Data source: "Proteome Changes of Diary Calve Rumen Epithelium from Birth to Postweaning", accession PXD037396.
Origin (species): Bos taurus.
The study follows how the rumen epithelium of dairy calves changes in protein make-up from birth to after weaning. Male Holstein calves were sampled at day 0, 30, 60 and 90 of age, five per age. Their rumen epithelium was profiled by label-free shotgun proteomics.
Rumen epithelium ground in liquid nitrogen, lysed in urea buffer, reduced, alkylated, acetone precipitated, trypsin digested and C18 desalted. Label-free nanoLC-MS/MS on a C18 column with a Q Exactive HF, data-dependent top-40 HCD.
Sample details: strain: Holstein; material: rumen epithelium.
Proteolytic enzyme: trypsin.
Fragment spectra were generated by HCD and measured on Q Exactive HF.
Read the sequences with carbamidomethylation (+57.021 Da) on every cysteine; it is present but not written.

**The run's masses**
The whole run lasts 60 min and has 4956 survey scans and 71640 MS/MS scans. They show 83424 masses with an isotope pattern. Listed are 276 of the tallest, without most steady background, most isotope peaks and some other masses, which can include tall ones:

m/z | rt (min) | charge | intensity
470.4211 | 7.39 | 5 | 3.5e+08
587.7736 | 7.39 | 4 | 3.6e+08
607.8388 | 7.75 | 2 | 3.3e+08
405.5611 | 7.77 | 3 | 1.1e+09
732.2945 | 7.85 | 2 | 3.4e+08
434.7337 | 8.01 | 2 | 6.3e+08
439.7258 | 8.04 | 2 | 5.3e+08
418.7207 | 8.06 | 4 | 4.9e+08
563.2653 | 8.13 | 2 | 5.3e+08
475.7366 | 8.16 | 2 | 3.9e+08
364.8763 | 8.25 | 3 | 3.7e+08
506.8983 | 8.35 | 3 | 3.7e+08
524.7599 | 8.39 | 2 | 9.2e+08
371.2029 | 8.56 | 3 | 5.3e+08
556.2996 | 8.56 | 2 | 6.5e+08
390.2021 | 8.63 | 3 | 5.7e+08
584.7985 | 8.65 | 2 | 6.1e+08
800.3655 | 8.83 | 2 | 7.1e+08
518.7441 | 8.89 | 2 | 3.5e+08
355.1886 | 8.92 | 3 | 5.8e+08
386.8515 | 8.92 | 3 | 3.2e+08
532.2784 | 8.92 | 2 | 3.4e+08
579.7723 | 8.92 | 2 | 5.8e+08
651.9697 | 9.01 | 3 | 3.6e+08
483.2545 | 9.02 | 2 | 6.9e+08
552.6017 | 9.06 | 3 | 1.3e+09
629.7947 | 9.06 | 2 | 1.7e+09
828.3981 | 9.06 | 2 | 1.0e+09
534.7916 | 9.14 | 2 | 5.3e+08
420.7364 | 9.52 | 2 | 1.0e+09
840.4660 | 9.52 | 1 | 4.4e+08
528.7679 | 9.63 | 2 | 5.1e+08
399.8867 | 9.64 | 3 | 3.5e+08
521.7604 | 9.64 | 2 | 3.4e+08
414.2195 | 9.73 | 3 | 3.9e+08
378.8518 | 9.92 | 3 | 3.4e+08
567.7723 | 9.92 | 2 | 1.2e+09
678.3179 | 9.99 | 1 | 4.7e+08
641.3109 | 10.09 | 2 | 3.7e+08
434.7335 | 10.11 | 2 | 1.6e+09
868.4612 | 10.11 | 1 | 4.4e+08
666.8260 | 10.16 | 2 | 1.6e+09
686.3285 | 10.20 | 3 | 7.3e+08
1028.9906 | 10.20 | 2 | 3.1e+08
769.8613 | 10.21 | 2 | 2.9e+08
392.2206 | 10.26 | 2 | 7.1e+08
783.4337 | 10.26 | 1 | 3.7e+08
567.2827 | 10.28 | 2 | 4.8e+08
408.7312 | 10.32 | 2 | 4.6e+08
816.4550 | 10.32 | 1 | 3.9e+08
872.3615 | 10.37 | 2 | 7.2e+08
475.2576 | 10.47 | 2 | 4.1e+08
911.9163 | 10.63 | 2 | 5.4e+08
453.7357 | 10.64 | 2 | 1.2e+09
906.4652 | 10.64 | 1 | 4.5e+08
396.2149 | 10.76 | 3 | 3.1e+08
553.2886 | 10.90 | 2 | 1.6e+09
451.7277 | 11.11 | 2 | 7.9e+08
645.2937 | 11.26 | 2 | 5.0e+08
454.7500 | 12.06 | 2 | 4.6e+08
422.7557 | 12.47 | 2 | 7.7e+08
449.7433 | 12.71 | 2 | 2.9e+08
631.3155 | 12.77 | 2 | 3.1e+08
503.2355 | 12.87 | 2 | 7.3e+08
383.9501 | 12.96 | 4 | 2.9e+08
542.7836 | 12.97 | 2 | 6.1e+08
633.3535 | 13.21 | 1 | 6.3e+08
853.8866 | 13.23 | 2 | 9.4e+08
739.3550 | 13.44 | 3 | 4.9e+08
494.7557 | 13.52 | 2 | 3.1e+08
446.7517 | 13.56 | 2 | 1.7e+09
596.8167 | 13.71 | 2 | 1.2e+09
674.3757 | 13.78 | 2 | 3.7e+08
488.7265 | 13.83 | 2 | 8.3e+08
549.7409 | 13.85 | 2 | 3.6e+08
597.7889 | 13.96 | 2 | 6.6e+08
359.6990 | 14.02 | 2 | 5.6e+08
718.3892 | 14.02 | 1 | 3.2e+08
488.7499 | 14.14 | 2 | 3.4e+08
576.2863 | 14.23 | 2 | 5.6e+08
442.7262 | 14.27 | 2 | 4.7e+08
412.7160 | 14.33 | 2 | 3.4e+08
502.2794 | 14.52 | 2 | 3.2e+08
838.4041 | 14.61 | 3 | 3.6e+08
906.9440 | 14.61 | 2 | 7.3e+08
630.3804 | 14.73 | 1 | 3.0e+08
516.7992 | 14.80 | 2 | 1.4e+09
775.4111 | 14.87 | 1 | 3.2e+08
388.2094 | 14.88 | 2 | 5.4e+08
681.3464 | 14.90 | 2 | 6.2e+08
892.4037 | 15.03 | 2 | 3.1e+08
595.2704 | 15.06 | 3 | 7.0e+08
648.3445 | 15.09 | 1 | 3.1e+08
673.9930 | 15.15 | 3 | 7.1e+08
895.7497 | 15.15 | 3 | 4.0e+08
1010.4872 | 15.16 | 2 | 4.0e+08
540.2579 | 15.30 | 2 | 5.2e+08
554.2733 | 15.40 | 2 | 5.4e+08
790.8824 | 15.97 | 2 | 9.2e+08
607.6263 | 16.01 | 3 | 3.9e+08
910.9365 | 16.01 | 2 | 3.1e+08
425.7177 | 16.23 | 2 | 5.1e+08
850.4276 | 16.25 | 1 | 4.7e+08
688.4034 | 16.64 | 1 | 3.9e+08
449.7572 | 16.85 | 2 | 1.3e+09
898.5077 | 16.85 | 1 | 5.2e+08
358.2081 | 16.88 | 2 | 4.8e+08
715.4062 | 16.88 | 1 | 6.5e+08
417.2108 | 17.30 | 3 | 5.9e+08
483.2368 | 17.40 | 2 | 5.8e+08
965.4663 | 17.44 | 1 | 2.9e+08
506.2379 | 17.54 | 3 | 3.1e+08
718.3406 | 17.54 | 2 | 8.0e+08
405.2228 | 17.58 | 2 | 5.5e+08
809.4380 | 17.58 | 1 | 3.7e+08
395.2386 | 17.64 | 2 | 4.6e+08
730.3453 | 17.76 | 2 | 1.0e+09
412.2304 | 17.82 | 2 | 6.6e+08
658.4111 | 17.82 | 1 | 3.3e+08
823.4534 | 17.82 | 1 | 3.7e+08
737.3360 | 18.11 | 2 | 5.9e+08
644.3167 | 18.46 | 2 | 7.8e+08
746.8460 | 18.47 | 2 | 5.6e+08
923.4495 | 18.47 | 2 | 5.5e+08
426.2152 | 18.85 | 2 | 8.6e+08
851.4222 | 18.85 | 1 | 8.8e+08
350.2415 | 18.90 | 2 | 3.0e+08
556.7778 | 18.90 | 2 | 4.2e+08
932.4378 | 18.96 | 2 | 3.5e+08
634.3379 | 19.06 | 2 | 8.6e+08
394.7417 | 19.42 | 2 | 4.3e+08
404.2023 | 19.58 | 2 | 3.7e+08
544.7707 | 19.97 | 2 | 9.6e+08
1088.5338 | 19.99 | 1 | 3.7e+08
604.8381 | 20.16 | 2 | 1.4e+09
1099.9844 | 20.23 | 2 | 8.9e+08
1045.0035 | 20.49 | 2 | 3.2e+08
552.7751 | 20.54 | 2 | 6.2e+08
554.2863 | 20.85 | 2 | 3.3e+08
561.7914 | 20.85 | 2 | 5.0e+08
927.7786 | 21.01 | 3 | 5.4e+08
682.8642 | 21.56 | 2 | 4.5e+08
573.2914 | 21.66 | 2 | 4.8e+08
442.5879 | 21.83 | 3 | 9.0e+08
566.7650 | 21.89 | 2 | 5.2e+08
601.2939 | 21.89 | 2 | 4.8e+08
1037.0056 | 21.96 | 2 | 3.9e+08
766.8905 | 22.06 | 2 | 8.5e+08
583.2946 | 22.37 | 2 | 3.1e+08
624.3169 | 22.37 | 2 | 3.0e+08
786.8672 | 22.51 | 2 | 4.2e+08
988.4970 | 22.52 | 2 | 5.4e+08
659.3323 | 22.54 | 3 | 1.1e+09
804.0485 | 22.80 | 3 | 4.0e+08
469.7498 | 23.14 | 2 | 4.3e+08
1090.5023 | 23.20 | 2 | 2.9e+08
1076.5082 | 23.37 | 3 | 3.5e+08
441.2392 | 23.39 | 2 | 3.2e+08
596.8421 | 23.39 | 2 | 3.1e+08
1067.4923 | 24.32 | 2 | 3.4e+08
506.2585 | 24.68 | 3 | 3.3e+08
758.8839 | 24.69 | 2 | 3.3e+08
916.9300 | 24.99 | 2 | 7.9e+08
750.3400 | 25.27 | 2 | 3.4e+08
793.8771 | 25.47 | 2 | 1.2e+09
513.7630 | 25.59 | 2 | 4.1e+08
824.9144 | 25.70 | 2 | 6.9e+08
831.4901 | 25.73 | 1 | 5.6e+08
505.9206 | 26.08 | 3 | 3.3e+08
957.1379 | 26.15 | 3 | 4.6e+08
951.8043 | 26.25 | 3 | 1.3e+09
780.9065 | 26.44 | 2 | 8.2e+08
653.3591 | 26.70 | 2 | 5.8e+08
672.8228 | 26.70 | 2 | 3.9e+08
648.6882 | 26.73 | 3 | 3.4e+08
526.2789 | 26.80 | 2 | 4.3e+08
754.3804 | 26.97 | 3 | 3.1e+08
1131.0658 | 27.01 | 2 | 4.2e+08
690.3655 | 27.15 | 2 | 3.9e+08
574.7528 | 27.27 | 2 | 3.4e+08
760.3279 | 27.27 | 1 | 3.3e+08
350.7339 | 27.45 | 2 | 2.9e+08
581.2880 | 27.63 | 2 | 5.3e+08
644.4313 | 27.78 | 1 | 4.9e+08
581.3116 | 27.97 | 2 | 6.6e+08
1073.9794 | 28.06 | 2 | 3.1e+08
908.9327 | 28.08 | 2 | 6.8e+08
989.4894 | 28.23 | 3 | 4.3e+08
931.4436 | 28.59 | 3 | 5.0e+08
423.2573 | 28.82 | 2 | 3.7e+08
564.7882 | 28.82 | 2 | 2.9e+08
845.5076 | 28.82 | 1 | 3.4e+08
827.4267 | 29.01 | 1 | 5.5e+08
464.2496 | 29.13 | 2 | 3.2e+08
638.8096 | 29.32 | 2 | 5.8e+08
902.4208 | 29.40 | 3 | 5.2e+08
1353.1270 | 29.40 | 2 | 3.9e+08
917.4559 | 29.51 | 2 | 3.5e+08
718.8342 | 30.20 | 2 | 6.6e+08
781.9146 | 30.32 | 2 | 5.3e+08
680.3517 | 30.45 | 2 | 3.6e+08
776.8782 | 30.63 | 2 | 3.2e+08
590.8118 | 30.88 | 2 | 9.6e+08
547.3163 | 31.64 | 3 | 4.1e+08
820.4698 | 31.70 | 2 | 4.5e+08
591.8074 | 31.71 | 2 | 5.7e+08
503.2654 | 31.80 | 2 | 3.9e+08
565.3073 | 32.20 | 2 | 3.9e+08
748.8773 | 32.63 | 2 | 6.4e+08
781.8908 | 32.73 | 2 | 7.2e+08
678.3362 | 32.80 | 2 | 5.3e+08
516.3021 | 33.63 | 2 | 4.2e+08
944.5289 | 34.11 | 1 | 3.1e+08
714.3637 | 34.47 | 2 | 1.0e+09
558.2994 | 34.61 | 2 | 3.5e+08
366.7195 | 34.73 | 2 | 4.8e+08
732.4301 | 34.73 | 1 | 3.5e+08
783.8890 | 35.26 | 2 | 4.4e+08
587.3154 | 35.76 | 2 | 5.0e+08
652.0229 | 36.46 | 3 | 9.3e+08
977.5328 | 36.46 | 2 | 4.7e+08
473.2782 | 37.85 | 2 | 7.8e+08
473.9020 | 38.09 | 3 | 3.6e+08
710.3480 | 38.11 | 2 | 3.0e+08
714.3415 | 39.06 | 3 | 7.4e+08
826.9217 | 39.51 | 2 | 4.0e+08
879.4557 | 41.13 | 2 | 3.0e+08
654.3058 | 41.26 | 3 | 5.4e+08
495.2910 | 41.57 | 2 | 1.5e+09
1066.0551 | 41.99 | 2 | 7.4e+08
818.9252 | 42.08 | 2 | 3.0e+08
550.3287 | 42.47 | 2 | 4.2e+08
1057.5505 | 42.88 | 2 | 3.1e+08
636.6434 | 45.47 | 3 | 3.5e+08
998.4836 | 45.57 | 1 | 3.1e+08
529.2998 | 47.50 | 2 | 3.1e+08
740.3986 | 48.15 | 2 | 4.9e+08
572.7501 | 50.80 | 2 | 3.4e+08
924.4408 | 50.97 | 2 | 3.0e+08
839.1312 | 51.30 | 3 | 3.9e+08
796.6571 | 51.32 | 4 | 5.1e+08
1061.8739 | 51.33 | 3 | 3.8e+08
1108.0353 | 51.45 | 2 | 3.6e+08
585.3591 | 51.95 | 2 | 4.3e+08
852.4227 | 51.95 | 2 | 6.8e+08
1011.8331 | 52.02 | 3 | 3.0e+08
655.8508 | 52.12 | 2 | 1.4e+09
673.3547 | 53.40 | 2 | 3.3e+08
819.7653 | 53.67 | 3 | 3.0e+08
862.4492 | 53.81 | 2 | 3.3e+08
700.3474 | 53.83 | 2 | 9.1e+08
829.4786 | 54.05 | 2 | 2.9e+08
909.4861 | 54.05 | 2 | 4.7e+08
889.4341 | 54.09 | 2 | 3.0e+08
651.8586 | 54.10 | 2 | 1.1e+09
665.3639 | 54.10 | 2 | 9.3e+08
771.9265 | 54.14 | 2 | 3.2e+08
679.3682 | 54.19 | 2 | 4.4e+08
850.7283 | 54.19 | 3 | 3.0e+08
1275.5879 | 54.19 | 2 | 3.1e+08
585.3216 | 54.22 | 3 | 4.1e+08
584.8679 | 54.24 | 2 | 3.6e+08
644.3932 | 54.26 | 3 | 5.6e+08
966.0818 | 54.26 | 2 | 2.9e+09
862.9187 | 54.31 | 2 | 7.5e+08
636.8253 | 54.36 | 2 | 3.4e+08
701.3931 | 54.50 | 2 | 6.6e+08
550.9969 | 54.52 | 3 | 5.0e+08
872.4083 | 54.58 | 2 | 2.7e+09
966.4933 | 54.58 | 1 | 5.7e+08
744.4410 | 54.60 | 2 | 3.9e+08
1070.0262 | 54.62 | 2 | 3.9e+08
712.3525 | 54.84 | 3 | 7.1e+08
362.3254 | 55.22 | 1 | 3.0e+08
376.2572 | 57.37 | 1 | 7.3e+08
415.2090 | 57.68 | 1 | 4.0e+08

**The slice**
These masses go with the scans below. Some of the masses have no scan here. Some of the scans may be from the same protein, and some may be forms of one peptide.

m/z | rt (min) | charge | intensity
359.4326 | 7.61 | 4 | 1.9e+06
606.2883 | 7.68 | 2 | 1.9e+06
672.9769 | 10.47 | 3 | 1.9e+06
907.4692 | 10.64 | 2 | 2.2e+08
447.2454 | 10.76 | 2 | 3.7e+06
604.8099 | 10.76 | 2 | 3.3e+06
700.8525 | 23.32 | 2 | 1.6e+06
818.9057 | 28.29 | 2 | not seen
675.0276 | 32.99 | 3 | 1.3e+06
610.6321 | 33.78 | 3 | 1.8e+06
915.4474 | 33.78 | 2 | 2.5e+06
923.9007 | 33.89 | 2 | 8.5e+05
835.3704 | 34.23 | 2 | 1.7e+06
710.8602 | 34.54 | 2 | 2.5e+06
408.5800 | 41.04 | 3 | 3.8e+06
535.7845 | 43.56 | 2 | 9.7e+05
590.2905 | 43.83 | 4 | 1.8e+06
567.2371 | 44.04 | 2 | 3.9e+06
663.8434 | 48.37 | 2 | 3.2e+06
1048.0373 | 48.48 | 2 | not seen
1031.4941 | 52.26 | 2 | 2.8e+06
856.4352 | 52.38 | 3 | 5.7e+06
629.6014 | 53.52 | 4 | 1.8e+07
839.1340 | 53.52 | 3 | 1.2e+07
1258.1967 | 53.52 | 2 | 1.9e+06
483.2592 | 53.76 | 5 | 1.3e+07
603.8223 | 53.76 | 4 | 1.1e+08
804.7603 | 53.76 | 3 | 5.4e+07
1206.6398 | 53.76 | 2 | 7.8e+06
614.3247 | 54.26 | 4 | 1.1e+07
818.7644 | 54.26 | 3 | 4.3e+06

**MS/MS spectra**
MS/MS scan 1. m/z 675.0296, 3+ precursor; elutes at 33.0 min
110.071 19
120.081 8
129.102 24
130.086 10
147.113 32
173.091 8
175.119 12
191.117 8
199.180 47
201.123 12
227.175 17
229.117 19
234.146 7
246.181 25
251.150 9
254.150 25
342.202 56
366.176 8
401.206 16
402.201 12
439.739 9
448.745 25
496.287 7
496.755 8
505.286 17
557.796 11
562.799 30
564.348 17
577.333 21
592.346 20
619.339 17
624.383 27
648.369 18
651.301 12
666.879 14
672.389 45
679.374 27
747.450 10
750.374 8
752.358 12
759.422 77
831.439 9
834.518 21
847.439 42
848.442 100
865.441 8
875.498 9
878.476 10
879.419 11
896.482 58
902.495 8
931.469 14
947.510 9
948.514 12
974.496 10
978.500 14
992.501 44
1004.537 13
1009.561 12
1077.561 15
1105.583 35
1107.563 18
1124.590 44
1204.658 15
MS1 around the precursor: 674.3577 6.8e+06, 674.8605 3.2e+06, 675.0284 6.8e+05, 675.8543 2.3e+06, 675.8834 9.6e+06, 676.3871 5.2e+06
Best match: not identified

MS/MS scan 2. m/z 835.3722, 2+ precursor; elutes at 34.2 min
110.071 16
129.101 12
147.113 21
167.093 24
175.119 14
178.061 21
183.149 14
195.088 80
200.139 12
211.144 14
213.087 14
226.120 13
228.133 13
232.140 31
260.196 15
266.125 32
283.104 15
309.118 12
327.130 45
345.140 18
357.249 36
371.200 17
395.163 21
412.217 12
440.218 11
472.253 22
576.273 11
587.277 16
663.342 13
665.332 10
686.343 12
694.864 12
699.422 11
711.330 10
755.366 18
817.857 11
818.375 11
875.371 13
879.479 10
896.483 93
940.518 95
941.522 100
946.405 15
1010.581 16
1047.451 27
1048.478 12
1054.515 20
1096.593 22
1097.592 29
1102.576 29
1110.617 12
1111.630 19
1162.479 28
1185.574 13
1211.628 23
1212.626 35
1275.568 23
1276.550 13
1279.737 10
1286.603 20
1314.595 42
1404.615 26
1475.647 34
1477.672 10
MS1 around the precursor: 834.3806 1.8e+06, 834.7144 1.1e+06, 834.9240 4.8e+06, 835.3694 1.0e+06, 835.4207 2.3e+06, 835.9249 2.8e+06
Best match: GHAELDTAFMYSDGR (very strong)
Explained peaks:
imm H 110.071
a2 167.093
y1 175.119
b2 195.088
y2 232.140
b3 266.125
b4 395.163
y7 875.371
y8 946.405
y9 1047.451
y10 1162.479
y11 1275.568
y12 1404.615
y13 1475.647
Probable co-eluting peptide: TLDRPGDLGEMEPLK, charge 2, m/z 835.92; its peaks: y1 147.113, y2 260.196, y3 357.249, b7 755.366, b10 1054.515, y11 1185.574, b12 1314.595

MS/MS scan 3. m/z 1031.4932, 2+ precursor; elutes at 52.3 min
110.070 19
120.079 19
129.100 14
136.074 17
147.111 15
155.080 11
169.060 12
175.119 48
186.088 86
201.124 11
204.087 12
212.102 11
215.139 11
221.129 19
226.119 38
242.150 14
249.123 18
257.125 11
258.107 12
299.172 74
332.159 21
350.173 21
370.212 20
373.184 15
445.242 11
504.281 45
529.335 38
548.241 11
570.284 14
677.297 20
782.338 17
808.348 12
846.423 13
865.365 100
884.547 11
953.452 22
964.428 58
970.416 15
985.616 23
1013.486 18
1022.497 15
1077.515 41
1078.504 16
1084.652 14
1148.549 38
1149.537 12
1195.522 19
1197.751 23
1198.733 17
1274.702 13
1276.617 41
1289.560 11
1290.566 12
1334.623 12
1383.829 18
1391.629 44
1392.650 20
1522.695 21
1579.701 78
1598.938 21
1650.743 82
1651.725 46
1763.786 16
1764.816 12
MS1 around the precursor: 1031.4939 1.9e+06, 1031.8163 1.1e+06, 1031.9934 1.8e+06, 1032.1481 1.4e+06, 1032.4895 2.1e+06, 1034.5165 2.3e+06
Best match: GQLIAGMDQALVGMCVNER (very strong)
Explained peaks:
b2-NH3 169.060
y1 175.119
b2 186.088
internal-QL 242.150
b3 299.172
y5 677.297
y6 808.348
y7 865.365
y8 964.428
p-H2O++ 1022.497
y9 1077.515
y10 1148.549
y11 1276.617
y12 1391.629
y13 1522.695
y14 1579.701
y15 1650.743

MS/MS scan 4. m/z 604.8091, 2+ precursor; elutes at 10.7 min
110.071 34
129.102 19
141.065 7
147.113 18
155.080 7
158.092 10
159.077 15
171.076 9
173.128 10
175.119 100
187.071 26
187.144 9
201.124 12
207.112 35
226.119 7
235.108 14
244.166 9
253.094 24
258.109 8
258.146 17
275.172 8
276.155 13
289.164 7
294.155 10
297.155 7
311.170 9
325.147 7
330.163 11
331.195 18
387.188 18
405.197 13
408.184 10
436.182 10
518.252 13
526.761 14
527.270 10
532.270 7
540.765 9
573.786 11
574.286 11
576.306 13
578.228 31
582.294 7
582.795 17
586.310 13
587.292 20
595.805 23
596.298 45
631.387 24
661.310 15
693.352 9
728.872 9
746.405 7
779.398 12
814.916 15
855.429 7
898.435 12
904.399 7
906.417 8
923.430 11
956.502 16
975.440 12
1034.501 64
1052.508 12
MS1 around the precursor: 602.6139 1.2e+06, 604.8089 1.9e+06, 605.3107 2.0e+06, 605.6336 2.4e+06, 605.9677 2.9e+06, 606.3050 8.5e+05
Best match: VGHFDTLNKR with a sodium ion in place of a proton (+21.982 Da); the site is not settled (strong)
Explained peaks:
imm H 110.071
a2 129.102
y1-NH3 158.092
y1 175.119
b3 294.155
y8-NH3++ 518.252
y8++ 526.761
b5 578.228
p-H2O++ 595.805
p-NH3++ 596.298
y5 631.387
y7-NH3 898.435
b8 906.417
b9 1034.501
y8 1052.508

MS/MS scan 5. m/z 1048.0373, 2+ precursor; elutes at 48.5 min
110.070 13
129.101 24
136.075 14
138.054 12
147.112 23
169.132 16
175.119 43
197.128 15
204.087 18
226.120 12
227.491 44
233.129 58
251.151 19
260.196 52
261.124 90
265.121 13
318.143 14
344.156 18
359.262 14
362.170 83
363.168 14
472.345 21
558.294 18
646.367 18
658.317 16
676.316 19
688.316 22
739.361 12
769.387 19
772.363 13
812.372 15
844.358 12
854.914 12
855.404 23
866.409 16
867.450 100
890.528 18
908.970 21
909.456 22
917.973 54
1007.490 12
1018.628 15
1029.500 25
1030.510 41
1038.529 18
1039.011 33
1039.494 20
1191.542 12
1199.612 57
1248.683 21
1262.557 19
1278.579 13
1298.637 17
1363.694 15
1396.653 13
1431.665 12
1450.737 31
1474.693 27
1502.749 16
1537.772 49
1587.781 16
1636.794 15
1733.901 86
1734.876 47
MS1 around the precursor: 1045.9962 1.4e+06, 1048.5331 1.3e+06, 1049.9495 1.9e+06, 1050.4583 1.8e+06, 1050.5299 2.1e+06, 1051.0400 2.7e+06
Best match: PYTPVSSDDDKGFVDLVIK (very strong)
Explained peaks:
y1-H2O 129.101
imm Y 136.075
y1 147.112
internal-PV-CO 169.132
internal-PV 197.128
a2 233.129
y2 260.196
b2 261.124
b3-H2O 344.156
y3 359.262
b3 362.170
y4 472.345
b5 558.294
y14++ 769.387
b15++ 812.372
y16++ 867.450
y8 890.528
y17-H2O++ 908.970
y17-NH3++ 909.456
y17++ 917.973
y9 1018.628
p-H2O++ 1039.011
y11 1248.683
b12 1262.557
y12 1363.694
y13 1450.737
y14 1537.772
y16 1733.901

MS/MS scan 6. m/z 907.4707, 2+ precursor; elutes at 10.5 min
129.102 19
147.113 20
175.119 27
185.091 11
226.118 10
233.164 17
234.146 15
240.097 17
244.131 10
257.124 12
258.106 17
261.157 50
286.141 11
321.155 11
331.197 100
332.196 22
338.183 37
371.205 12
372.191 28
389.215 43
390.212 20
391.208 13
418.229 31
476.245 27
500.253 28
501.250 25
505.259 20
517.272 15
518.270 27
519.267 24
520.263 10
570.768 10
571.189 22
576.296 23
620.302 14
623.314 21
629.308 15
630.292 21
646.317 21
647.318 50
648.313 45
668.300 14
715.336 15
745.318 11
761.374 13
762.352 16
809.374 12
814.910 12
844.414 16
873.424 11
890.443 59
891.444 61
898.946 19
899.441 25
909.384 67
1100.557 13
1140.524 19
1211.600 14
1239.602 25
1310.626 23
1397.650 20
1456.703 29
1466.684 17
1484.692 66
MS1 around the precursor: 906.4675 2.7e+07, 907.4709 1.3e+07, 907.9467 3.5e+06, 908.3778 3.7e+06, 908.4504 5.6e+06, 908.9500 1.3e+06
Best match: unidentified

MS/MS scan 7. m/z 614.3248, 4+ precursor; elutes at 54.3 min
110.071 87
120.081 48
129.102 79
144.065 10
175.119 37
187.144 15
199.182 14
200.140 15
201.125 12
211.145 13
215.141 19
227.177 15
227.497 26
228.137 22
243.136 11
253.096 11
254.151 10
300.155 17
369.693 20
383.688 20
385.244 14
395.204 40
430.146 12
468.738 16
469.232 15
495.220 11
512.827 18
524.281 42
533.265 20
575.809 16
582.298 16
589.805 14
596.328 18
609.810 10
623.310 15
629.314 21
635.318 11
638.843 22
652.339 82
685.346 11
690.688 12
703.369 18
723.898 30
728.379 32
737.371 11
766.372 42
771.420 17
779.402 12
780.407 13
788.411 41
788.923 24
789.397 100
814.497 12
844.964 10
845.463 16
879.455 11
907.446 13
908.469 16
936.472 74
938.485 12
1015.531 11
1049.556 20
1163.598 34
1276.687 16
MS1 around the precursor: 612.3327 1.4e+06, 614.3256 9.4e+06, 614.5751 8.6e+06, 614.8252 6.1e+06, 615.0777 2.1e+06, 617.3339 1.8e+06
Best match: (ac)-TKLEDHLEGIINIFHQYSVR (very strong)
Explained peaks:
imm H 110.071
imm F 120.081
b1 144.065
y1 175.119
internal-II-CO 199.182
internal-II 227.177
internal-LE 243.136
b2-H2O 254.151
internal-LEG 300.155
b6++ 383.688
b3 385.244
y6++ 395.204
y7++ 468.738
internal-LEDH 495.220
y4 524.281
b9++ 533.265
y9++ 582.298
b10++ 589.805
b5 629.314
y5-NH3 635.318
y10++ 638.843
y5 652.339
y17+++ 690.688
b12++ 703.369
y12++ 723.898
y18+++ 728.379
b6 766.372
y13-H2O++ 779.402
y13++ 788.411
y6 789.397
y14++ 844.964
y14++ isotope 845.463
b7 879.455
y7 936.472
y8 1049.556
y9 1163.598
y10 1276.687

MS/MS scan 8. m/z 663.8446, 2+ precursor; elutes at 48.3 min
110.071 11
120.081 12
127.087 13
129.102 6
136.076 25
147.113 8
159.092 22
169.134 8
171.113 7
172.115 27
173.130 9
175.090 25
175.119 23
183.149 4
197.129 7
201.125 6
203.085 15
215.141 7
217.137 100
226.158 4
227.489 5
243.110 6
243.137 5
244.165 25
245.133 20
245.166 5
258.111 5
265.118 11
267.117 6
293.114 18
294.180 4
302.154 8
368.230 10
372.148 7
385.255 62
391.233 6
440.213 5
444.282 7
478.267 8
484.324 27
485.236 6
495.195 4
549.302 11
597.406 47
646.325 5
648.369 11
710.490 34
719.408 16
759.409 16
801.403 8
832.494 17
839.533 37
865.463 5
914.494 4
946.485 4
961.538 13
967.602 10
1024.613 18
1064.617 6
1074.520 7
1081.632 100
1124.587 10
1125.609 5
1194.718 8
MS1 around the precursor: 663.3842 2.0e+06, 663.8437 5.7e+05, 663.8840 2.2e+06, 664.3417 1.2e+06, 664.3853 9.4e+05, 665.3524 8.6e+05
Best match: AMYELAVASFPK (very strong)
Explained peaks:
imm F 120.081
y1-H2O 129.102
imm Y 136.076
y1 147.113
a2 175.090
b2 203.085
y2 244.165
y3 391.233
y4 478.267
b4 495.195
y5 549.302
y6 648.369
y7 719.408
y8 832.494
y9 961.538
y10 1124.587

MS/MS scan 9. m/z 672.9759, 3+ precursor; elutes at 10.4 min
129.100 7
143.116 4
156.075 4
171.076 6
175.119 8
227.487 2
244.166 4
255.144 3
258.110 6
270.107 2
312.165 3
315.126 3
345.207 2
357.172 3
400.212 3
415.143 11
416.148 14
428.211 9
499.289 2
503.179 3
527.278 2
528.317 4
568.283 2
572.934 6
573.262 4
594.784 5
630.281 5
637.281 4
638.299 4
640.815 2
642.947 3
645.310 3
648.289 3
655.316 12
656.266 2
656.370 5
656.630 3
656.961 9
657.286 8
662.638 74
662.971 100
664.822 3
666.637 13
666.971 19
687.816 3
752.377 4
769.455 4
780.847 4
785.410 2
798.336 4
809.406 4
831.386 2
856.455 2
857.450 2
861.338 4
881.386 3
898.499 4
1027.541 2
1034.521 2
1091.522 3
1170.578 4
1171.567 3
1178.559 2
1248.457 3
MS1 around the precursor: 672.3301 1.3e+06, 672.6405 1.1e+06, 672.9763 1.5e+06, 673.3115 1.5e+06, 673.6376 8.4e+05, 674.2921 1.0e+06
Best match: KQEECGEEEELQQRPK (strong)
Explained peaks:
y1-H2O 129.100
y2 244.166
y4 528.317
y5 656.370
p-H2O+++ 666.971
y6 769.455
b7 861.338
y7 898.499
y8 1027.541
b10 1248.457

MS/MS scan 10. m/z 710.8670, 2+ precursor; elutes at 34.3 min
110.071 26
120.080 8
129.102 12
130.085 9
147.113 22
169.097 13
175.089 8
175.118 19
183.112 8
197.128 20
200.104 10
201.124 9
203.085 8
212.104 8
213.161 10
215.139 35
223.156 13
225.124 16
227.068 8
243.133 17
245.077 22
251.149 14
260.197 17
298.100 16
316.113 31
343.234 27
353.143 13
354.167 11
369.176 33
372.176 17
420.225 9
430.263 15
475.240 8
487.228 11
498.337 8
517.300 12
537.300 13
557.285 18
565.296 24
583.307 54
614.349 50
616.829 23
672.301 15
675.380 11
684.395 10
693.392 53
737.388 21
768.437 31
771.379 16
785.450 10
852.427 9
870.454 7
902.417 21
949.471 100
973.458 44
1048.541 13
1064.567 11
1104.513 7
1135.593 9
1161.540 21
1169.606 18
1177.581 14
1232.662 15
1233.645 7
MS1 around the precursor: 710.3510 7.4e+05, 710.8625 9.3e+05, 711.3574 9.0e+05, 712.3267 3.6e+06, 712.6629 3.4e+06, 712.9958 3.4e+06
Best match: STPAITLENPDIK, carrying a sodium ion in place of a proton (+21.982 Da) at an undetermined site (moderate)
Explained peaks:
y1-H2O 129.102
y1-NH3 130.085
y1 147.113
y2 260.197
y6++ 369.176
y11++ 616.829
b7 684.395
b9 949.471
y9 1064.567
y10 1135.593
b11 1161.540
y11 1232.662

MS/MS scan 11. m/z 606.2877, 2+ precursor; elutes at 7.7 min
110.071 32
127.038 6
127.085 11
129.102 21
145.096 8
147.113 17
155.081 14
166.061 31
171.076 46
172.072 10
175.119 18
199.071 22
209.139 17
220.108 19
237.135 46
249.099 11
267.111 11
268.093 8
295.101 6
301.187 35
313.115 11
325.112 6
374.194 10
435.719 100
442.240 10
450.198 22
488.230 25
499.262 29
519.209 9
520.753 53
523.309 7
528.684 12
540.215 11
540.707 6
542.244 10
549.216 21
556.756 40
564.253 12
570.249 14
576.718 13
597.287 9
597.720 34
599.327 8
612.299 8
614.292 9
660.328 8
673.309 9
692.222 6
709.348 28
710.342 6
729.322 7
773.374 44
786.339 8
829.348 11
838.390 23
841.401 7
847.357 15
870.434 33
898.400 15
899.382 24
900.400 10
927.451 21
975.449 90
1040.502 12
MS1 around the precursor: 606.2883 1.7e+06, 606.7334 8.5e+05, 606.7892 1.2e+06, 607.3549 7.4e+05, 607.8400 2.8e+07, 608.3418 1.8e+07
Best match: VHHEPQLSDK, carrying a sodium ion in place of a proton (+21.982 Da) at an undetermined site (strong)
Explained peaks:
imm H 110.071
y1-H2O 129.102
y1 147.113
a2 209.139
b2 237.135
b3 374.194
y8++ 488.230
y9++ 556.756
p-H2O++ 597.287
y5 612.299
y6 709.348
b6-H2O 710.342
y7 838.390
y8 975.449

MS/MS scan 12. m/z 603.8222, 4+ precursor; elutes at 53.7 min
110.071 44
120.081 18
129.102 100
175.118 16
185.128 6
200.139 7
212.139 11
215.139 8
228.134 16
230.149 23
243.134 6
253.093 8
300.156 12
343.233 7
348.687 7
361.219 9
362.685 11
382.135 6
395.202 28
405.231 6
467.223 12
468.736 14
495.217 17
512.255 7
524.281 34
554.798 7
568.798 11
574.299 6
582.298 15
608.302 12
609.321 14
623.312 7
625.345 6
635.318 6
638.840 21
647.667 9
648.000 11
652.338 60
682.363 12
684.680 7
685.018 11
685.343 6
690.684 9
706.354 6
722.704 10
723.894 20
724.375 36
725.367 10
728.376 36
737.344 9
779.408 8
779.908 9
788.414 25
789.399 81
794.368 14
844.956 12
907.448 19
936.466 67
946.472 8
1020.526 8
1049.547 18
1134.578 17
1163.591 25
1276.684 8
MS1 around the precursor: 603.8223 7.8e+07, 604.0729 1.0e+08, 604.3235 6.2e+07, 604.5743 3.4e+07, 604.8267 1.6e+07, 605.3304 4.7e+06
Against scan 7, the neutral mass is about 42.01 Da lighter. The peaks in common include that scan's y9++, y10, y10++, y12++, y13++, y14++, y17+++ and y18+++. Moved by the same mass, divided by the ion's charge: scan 7's b3 to 343.233, b6++ to 362.685, b9++ to 512.255, b10++ to 568.798, b12++ to 682.363.
Best match: TKLEDHLEGIINIFHQYSVR (very strong)
Explained peaks:
imm H 110.071
imm F 120.081
y1 175.118
internal-IN-CO 200.139
b2-H2O 212.139
internal-LE-CO 215.139
internal-IN 228.134
b2 230.149
internal-LE 243.134
internal-DH 253.093
internal-LEG 300.156
b3 343.233
y3 361.219
b6++ 362.685
internal-EDH 382.135
y6++ 395.202
y7++ 468.736
internal-LEDH 495.217
b9++ 512.255
y4 524.281
b10++ 568.798
y9++ 582.298
y15+++ 609.321
b11++ 625.345
y5-NH3 635.318
y10++ 638.840
y16+++ 647.667
y16+++ isotope 648.000
y5 652.338
b12++ 682.363
y17+++ 690.684
b6-H2O 706.354
y12++ 723.894
y18+++ 728.376
y13-H2O++ 779.408
y13-NH3++ 779.908
y13++ 788.414
y6 789.399
y14++ 844.956
y7 936.466
y8 1049.547
y9 1163.591
y10 1276.684

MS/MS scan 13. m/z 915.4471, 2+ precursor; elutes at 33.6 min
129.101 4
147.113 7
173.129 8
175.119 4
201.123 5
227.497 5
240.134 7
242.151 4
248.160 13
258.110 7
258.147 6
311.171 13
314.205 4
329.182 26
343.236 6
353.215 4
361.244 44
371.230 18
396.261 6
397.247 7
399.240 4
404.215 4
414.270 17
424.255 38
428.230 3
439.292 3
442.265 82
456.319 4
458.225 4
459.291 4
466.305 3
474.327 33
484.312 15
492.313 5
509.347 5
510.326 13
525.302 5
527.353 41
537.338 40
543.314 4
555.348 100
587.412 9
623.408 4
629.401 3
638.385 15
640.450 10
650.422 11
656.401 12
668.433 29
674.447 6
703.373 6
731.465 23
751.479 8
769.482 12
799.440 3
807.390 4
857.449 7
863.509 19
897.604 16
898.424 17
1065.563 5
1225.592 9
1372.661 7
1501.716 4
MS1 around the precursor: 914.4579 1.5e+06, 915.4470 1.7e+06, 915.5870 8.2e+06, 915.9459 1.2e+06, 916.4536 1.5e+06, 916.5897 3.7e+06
Best match: SLQEFCSDPHAVAGALK (very strong)
Explained peaks:
y1-H2O 129.101
y1 147.113
a2 173.129
b2 201.123
internal-AVA 242.151
b3-H2O 311.171
y3-NH3 314.205
b3 329.182
y4-NH3 371.230
y5-NH3 442.265
b4 458.225
y5 459.291
y7 629.401
y9 863.509
y11 1065.563
y12 1225.592
y13 1372.661
y14 1501.716

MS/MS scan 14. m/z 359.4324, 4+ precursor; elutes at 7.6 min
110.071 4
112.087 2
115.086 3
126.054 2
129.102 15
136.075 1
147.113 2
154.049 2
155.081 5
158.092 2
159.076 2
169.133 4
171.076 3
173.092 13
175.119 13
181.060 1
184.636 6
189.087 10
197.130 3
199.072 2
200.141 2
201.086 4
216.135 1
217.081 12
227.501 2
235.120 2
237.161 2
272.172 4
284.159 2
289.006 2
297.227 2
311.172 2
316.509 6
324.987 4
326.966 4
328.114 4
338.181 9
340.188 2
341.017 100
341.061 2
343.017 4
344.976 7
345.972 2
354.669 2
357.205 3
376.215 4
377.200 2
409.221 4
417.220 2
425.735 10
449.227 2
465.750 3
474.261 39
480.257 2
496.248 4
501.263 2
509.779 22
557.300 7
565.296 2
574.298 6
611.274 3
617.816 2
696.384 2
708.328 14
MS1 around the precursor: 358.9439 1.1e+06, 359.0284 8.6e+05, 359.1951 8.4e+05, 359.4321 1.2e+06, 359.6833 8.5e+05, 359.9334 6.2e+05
Best match: AESEAPHRPTSPR (very strong)
Explained peaks:
imm H 110.071
imm R-NH3 112.087
y1-NH3 158.092
a2 173.092
y1 175.119
b2 201.086
y2 272.172
y7+++ 284.159
y8+++ 316.509
y9+++ 340.188
y6++ 357.205
y7-NH3++ 417.220
y7++ 425.735
y8-NH3++ 465.750
y8++ 474.261
y9-NH3++ 501.263
y9++ 509.779
y5 557.300
y10-H2O++ 565.296
y10++ 574.298
y11++ 617.816

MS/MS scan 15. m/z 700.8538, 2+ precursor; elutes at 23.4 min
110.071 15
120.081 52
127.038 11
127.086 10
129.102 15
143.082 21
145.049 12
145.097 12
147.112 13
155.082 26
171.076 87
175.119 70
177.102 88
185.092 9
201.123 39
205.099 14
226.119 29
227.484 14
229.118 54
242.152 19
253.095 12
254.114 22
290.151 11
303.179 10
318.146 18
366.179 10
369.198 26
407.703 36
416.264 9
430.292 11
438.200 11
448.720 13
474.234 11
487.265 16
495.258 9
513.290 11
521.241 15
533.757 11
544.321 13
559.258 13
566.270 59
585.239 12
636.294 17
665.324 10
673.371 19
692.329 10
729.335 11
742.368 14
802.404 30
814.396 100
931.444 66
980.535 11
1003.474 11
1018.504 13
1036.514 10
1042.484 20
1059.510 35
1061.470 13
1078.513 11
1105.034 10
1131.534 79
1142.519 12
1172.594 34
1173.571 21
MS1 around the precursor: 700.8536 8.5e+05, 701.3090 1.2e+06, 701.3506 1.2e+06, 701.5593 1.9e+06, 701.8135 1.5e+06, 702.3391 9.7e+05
Best match: VELQEEEQLQR (very strong)
Explained peaks:
y1 175.119
a2 201.123
b2 229.118
y2 303.179
y3 416.264
y8-H2O++ 521.241
y4 544.321
y5 673.371
p-NH3++ 692.329
y6 802.404
y7 931.444
y8-NH3 1042.484
y8 1059.510
y9 1172.594

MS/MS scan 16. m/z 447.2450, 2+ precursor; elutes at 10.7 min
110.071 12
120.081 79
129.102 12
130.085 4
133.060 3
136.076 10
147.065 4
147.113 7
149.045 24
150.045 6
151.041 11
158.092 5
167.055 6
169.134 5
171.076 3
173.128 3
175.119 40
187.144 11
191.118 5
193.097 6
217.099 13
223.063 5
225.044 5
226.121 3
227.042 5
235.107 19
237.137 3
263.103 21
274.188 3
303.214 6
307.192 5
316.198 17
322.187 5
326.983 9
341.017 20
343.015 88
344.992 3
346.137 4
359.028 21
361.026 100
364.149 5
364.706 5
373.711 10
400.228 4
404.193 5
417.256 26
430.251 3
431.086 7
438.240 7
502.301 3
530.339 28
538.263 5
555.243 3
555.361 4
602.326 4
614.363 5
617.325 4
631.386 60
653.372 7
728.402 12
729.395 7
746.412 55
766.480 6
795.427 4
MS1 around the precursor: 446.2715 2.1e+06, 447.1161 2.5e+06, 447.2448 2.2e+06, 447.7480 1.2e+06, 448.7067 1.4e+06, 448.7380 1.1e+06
Relative to scan 4, this peptide measures about 315.13 Da lighter. The two peak together, so the shorter may have broken off the longer in the ion source. The peaks in common include that scan's y1 and y5. Shifted by that mass: that scan's b5 to 263.103 (b2 here).
Best match: FDTLNKR (very strong)
Explained peaks:
imm F 120.081
y1-NH3 158.092
y1 175.119
a2 235.107
b2 263.103
y2 303.214
y5-H2O++ 307.192
y5++ 316.198
b3-H2O 346.137
b3 364.149
y6-H2O++ 364.706
y6++ 373.711
y3-NH3 400.228
y3 417.256
p-H2O++ 438.240
y4 530.339
y5-NH3 614.363
y5 631.386
y6-H2O 728.402
y6-NH3 729.395
y6 746.412

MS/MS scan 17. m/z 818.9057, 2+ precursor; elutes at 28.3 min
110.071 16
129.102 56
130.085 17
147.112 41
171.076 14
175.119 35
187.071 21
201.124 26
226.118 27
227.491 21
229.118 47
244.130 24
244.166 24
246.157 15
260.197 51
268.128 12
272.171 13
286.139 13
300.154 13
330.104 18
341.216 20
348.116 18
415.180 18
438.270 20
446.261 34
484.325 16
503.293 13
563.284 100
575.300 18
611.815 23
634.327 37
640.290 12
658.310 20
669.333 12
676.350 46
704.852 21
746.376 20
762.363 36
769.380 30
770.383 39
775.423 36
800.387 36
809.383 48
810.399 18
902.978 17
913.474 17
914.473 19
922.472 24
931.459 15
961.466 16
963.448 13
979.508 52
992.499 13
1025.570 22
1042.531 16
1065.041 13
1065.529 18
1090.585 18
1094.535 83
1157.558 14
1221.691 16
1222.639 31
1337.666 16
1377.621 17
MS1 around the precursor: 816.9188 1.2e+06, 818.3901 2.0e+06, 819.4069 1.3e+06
Best match: IDADKDGFVTEGELK (very strong)
Explained peaks:
y1-H2O 129.102
y1-NH3 130.085
y1 147.112
internal-DA 187.071
a2 201.124
b2 229.118
internal-DK 244.130
y2 260.197
b3 300.154
b4 415.180
y4 446.261
y5 575.300
y11++ 611.815
b6-H2O 640.290
b6 658.310
y12++ 669.333
y6 676.350
y13++ 704.852
y14++ 762.363
y7 775.423
p-NH3++ 810.399
y8 922.472
b9 961.466
y9 979.508
y10 1094.535
y11 1222.639
y12 1337.666
b13 1377.621

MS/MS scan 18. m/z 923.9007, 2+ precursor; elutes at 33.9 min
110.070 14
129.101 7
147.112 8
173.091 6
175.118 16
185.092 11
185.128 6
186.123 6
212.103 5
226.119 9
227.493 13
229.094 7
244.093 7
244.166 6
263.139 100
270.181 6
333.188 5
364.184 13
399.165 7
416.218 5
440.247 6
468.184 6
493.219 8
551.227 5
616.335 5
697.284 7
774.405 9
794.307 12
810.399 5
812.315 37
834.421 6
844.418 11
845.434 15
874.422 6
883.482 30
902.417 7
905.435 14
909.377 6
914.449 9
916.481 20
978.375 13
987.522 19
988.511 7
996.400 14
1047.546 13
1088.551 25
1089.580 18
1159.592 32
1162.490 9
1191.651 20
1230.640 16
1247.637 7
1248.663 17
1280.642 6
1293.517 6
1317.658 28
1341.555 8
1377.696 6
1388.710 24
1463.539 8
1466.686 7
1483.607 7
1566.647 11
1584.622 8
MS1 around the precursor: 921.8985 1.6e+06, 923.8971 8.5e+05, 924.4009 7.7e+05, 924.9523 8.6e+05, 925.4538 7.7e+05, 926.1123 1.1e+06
Best match: ENHSQTDPSPSMTATPF (very strong)
Explained peaks:
imm H 110.070
b2 244.093
y2 263.139
y3 364.184
b4 468.184
b6 697.284
b7-H2O 794.307
b7 812.315
b8 909.377
b9-H2O 978.375
b9 996.400
b11-H2O 1162.490
b12-H2O 1293.517
b14 1483.607
b15-H2O 1566.647

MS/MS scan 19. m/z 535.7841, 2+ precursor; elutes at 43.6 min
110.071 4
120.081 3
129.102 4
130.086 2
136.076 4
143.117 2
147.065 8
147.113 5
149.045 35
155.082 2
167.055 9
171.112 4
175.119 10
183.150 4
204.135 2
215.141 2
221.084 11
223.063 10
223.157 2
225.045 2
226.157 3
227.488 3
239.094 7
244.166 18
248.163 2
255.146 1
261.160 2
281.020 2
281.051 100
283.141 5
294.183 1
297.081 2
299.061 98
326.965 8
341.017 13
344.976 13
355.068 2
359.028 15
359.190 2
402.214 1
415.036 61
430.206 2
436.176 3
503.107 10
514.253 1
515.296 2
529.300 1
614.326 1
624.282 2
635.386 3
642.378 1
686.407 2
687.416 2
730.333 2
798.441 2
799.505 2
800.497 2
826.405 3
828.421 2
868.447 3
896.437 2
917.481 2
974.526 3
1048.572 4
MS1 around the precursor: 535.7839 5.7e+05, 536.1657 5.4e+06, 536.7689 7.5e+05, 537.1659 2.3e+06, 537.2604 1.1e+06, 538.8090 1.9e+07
Best match: unknown

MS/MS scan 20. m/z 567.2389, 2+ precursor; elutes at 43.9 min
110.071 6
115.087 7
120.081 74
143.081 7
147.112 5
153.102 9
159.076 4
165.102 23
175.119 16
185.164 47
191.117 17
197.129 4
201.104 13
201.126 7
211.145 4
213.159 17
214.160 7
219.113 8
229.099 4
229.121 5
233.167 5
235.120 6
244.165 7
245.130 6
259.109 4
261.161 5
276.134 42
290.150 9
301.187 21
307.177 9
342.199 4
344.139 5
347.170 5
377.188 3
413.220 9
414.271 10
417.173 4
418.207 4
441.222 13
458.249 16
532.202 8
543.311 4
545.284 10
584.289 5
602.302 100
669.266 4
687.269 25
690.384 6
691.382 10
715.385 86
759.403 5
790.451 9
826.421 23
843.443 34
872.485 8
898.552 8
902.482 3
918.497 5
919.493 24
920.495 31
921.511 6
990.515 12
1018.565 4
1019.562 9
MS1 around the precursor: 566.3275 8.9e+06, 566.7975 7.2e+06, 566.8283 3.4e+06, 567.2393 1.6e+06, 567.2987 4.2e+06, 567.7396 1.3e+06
Best match: AFPMPGFDDH (weak)
Explained peaks:
imm H 110.071
imm F 120.081
a2 191.117
b2-H2O 201.104
b2 219.113
y6++ 344.139
y6-H2O 669.266
y6 687.269
Probable co-eluting peptide: IVEVFEIGPK, charge 2, m/z 565.83; its peaks: y1 147.112, b2 213.159, y2 244.165, y3 301.187, y4 414.271, y5 543.311, y6 690.384, y8 918.497

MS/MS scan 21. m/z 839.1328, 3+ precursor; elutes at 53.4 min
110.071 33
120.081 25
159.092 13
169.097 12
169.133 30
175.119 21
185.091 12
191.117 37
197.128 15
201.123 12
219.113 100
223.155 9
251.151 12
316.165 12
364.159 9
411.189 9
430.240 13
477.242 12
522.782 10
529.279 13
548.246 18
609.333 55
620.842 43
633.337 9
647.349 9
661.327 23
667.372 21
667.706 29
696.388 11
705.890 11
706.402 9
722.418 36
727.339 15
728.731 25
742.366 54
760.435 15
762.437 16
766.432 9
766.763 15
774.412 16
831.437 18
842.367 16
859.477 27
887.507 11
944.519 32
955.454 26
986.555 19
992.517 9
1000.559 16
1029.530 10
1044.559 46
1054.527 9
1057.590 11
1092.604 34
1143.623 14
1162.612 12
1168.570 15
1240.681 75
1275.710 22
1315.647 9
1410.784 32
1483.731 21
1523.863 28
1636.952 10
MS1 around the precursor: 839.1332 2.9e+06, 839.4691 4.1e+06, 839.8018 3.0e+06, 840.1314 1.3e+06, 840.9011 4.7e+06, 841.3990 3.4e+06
Best match: FALPSPEHILGLPVGQHIYLSAR (very strong)
Explained peaks:
imm H 110.071
imm F 120.081
internal-PV-CO 169.133
y1 175.119
internal-PS 185.091
a2 191.117
internal-PV 197.128
internal-LS 201.123
b2 219.113
internal-HI-CO 223.155
internal-HI 251.151
y3-NH3 316.165
internal-PEH 364.159
internal-PSPE 411.189
y7++ 430.240
internal-PEHI 477.242
y9++ 522.782
internal-PSPEH 548.246
y5 609.333
y11++ 620.842
internal-PEHILG 647.349
internal-PSPEHI 661.327
y13++ 705.890
y6 722.418
y20+++ 728.731
y14++ 762.437
y21+++ 766.432
y21+++ isotope 766.763
y7 859.477
y16++ 887.507
b9 992.517
y18++ 1000.559
y9 1044.559
y20++ 1092.604
y10 1143.623
b11 1162.612
y11 1240.681
b12 1275.710
y13 1410.784
y14 1523.863
y15 1636.952

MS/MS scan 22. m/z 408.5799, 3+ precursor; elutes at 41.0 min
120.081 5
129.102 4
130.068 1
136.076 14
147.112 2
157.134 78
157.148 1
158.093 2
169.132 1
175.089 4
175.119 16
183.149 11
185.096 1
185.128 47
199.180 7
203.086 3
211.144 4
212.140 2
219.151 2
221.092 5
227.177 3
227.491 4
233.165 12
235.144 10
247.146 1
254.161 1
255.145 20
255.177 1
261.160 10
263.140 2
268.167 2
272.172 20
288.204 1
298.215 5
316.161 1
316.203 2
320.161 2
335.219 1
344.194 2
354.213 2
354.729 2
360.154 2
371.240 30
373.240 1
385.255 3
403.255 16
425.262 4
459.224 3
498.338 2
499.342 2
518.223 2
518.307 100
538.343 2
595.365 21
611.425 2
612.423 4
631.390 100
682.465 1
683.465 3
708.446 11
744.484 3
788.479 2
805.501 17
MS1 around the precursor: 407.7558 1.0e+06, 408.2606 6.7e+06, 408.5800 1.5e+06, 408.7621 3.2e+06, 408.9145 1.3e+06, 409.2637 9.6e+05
Best match: VYGVPLGIHLR (very strong)
Explained peaks:
imm Y 136.076
y1-NH3 158.093
y1 175.119
a2 235.144
y4-NH3++ 261.160
b2 263.140
internal-PLG 268.167
y2 288.204
b3 320.161
y6++ 354.729
y7++ 403.255
y3 425.262
internal-PLGIH 518.307
y4 538.343
y5 595.365
internal-PLGIHL 631.390
y6 708.446
y7-NH3 788.479
y7 805.501

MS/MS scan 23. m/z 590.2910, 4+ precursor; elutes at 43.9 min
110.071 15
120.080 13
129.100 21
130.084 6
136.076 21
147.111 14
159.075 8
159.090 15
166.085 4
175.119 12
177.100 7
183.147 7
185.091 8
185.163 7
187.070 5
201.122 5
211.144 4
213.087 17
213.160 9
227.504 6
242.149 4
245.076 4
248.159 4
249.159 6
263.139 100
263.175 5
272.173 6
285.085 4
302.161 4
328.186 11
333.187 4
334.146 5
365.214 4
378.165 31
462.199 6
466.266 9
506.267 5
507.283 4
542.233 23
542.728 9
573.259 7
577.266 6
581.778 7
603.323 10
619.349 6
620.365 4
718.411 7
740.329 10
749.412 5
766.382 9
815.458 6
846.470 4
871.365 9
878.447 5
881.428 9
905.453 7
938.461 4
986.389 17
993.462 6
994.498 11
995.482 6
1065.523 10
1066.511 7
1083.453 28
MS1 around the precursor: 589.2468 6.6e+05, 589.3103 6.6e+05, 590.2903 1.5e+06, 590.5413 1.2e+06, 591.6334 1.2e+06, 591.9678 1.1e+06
Best match: KVEQCKDEYLADLYHFATK (strong)
Explained peaks:
imm H 110.071
imm F 120.080
y1-H2O 129.100
y1-NH3 130.084
imm Y 136.076
y1 147.111
b2-NH3 211.144
y2 248.159
y5++ 302.161
y4 466.266
y5 603.323
b12++ 740.329
y6 766.382
y8 994.498
y9 1065.523

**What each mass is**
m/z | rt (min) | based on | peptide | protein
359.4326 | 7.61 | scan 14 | AESEAPHRPTSPR | SH3BP1
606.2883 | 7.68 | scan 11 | VHHEPQLSDK + a sodium ion in place of a proton (+21.982 Da) (site open) | CALU
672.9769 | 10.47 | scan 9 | KQEECGEEEELQQRPK | TCHH
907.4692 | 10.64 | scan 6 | no label | -
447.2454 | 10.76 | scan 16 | FDTLNKR | S100A12
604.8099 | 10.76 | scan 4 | VGHFDTLNKR plus a sodium ion in place of a proton (+21.982 Da), site not determined | S100A12
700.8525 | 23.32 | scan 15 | VELQEEEQLQR | TCHH
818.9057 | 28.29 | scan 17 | IDADKDGFVTEGELK | CALU
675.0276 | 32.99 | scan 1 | no label | -
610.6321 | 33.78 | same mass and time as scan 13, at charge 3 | SLQEFCSDPHAVAGALK | SH3BP1
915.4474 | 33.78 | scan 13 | SLQEFCSDPHAVAGALK | SH3BP1
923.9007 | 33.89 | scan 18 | ENHSQTDPSPSMTATPF | SH3BP1
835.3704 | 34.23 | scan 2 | GHAELDTAFMYSDGR | AKR7A2
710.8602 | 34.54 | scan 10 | STPAITLENPDIK, carrying a sodium ion in place of a proton (+21.982 Da) at an undetermined site (uncertain) | CYB5R3, if the peptide is right
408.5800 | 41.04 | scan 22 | VYGVPLGIHLR | SH3BP1
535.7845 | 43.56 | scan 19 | no label | -
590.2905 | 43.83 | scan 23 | KVEQCKDEYLADLYHFATK | SH3BP1
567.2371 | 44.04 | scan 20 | AFPMPGFDDH (uncertain) | SHMT2, if the peptide is right
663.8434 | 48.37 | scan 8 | AMYELAVASFPK | COX7A2
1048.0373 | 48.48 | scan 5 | PYTPVSSDDDKGFVDLVIK | CYB5R3
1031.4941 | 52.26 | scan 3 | GQLIAGMDQALVGMCVNER | FKBP9
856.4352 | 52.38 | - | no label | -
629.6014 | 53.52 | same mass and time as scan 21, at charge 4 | FALPSPEHILGLPVGQHIYLSAR | CYB5R3
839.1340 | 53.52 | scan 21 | FALPSPEHILGLPVGQHIYLSAR | CYB5R3
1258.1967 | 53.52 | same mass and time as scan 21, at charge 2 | FALPSPEHILGLPVGQHIYLSAR | CYB5R3
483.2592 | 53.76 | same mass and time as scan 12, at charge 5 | TKLEDHLEGIINIFHQYSVR | S100A12
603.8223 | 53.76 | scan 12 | TKLEDHLEGIINIFHQYSVR | S100A12
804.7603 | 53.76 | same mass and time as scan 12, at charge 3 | TKLEDHLEGIINIFHQYSVR | S100A12
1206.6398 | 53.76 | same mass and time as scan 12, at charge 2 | TKLEDHLEGIINIFHQYSVR | S100A12
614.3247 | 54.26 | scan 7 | (ac)-TKLEDHLEGIINIFHQYSVR | S100A12
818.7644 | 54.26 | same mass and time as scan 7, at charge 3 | (ac)-TKLEDHLEGIINIFHQYSVR | S100A12

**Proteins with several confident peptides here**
- Scans 4, 7, 12 and 16: 3 peptides of Protein S100-A12 (S100A12, P79105). These scans cover residues 2-31 of its 92 residues.
- Scans 5 and 21: 2 peptides of NADH-cytochrome b5 reductase 3 (CYB5R3, P07514). These scans cover residues 62-84 and 93-111 of its 301 residues. Scan 10 may belong here too.
- Scans 9 and 15: 2 peptides of Trichohyalin (TCHH, A0A3Q1LZM5). These scans cover residues 161-176 and 400-410 of its 1414 residues.
- Scans 11 and 17: 2 peptides of Calumenin (CALU, Q3T0K1). These scans cover residues 28-37 and 80-94 of its 315 residues.
- Scans 13, 14, 18, 22 and 23: 5 peptides of SH3 domain binding protein 1 (SH3BP1, E1BH11). These scans cover residues 199-217, 252-268, 271-281, 331-347 and 526-538 of its 693 residues.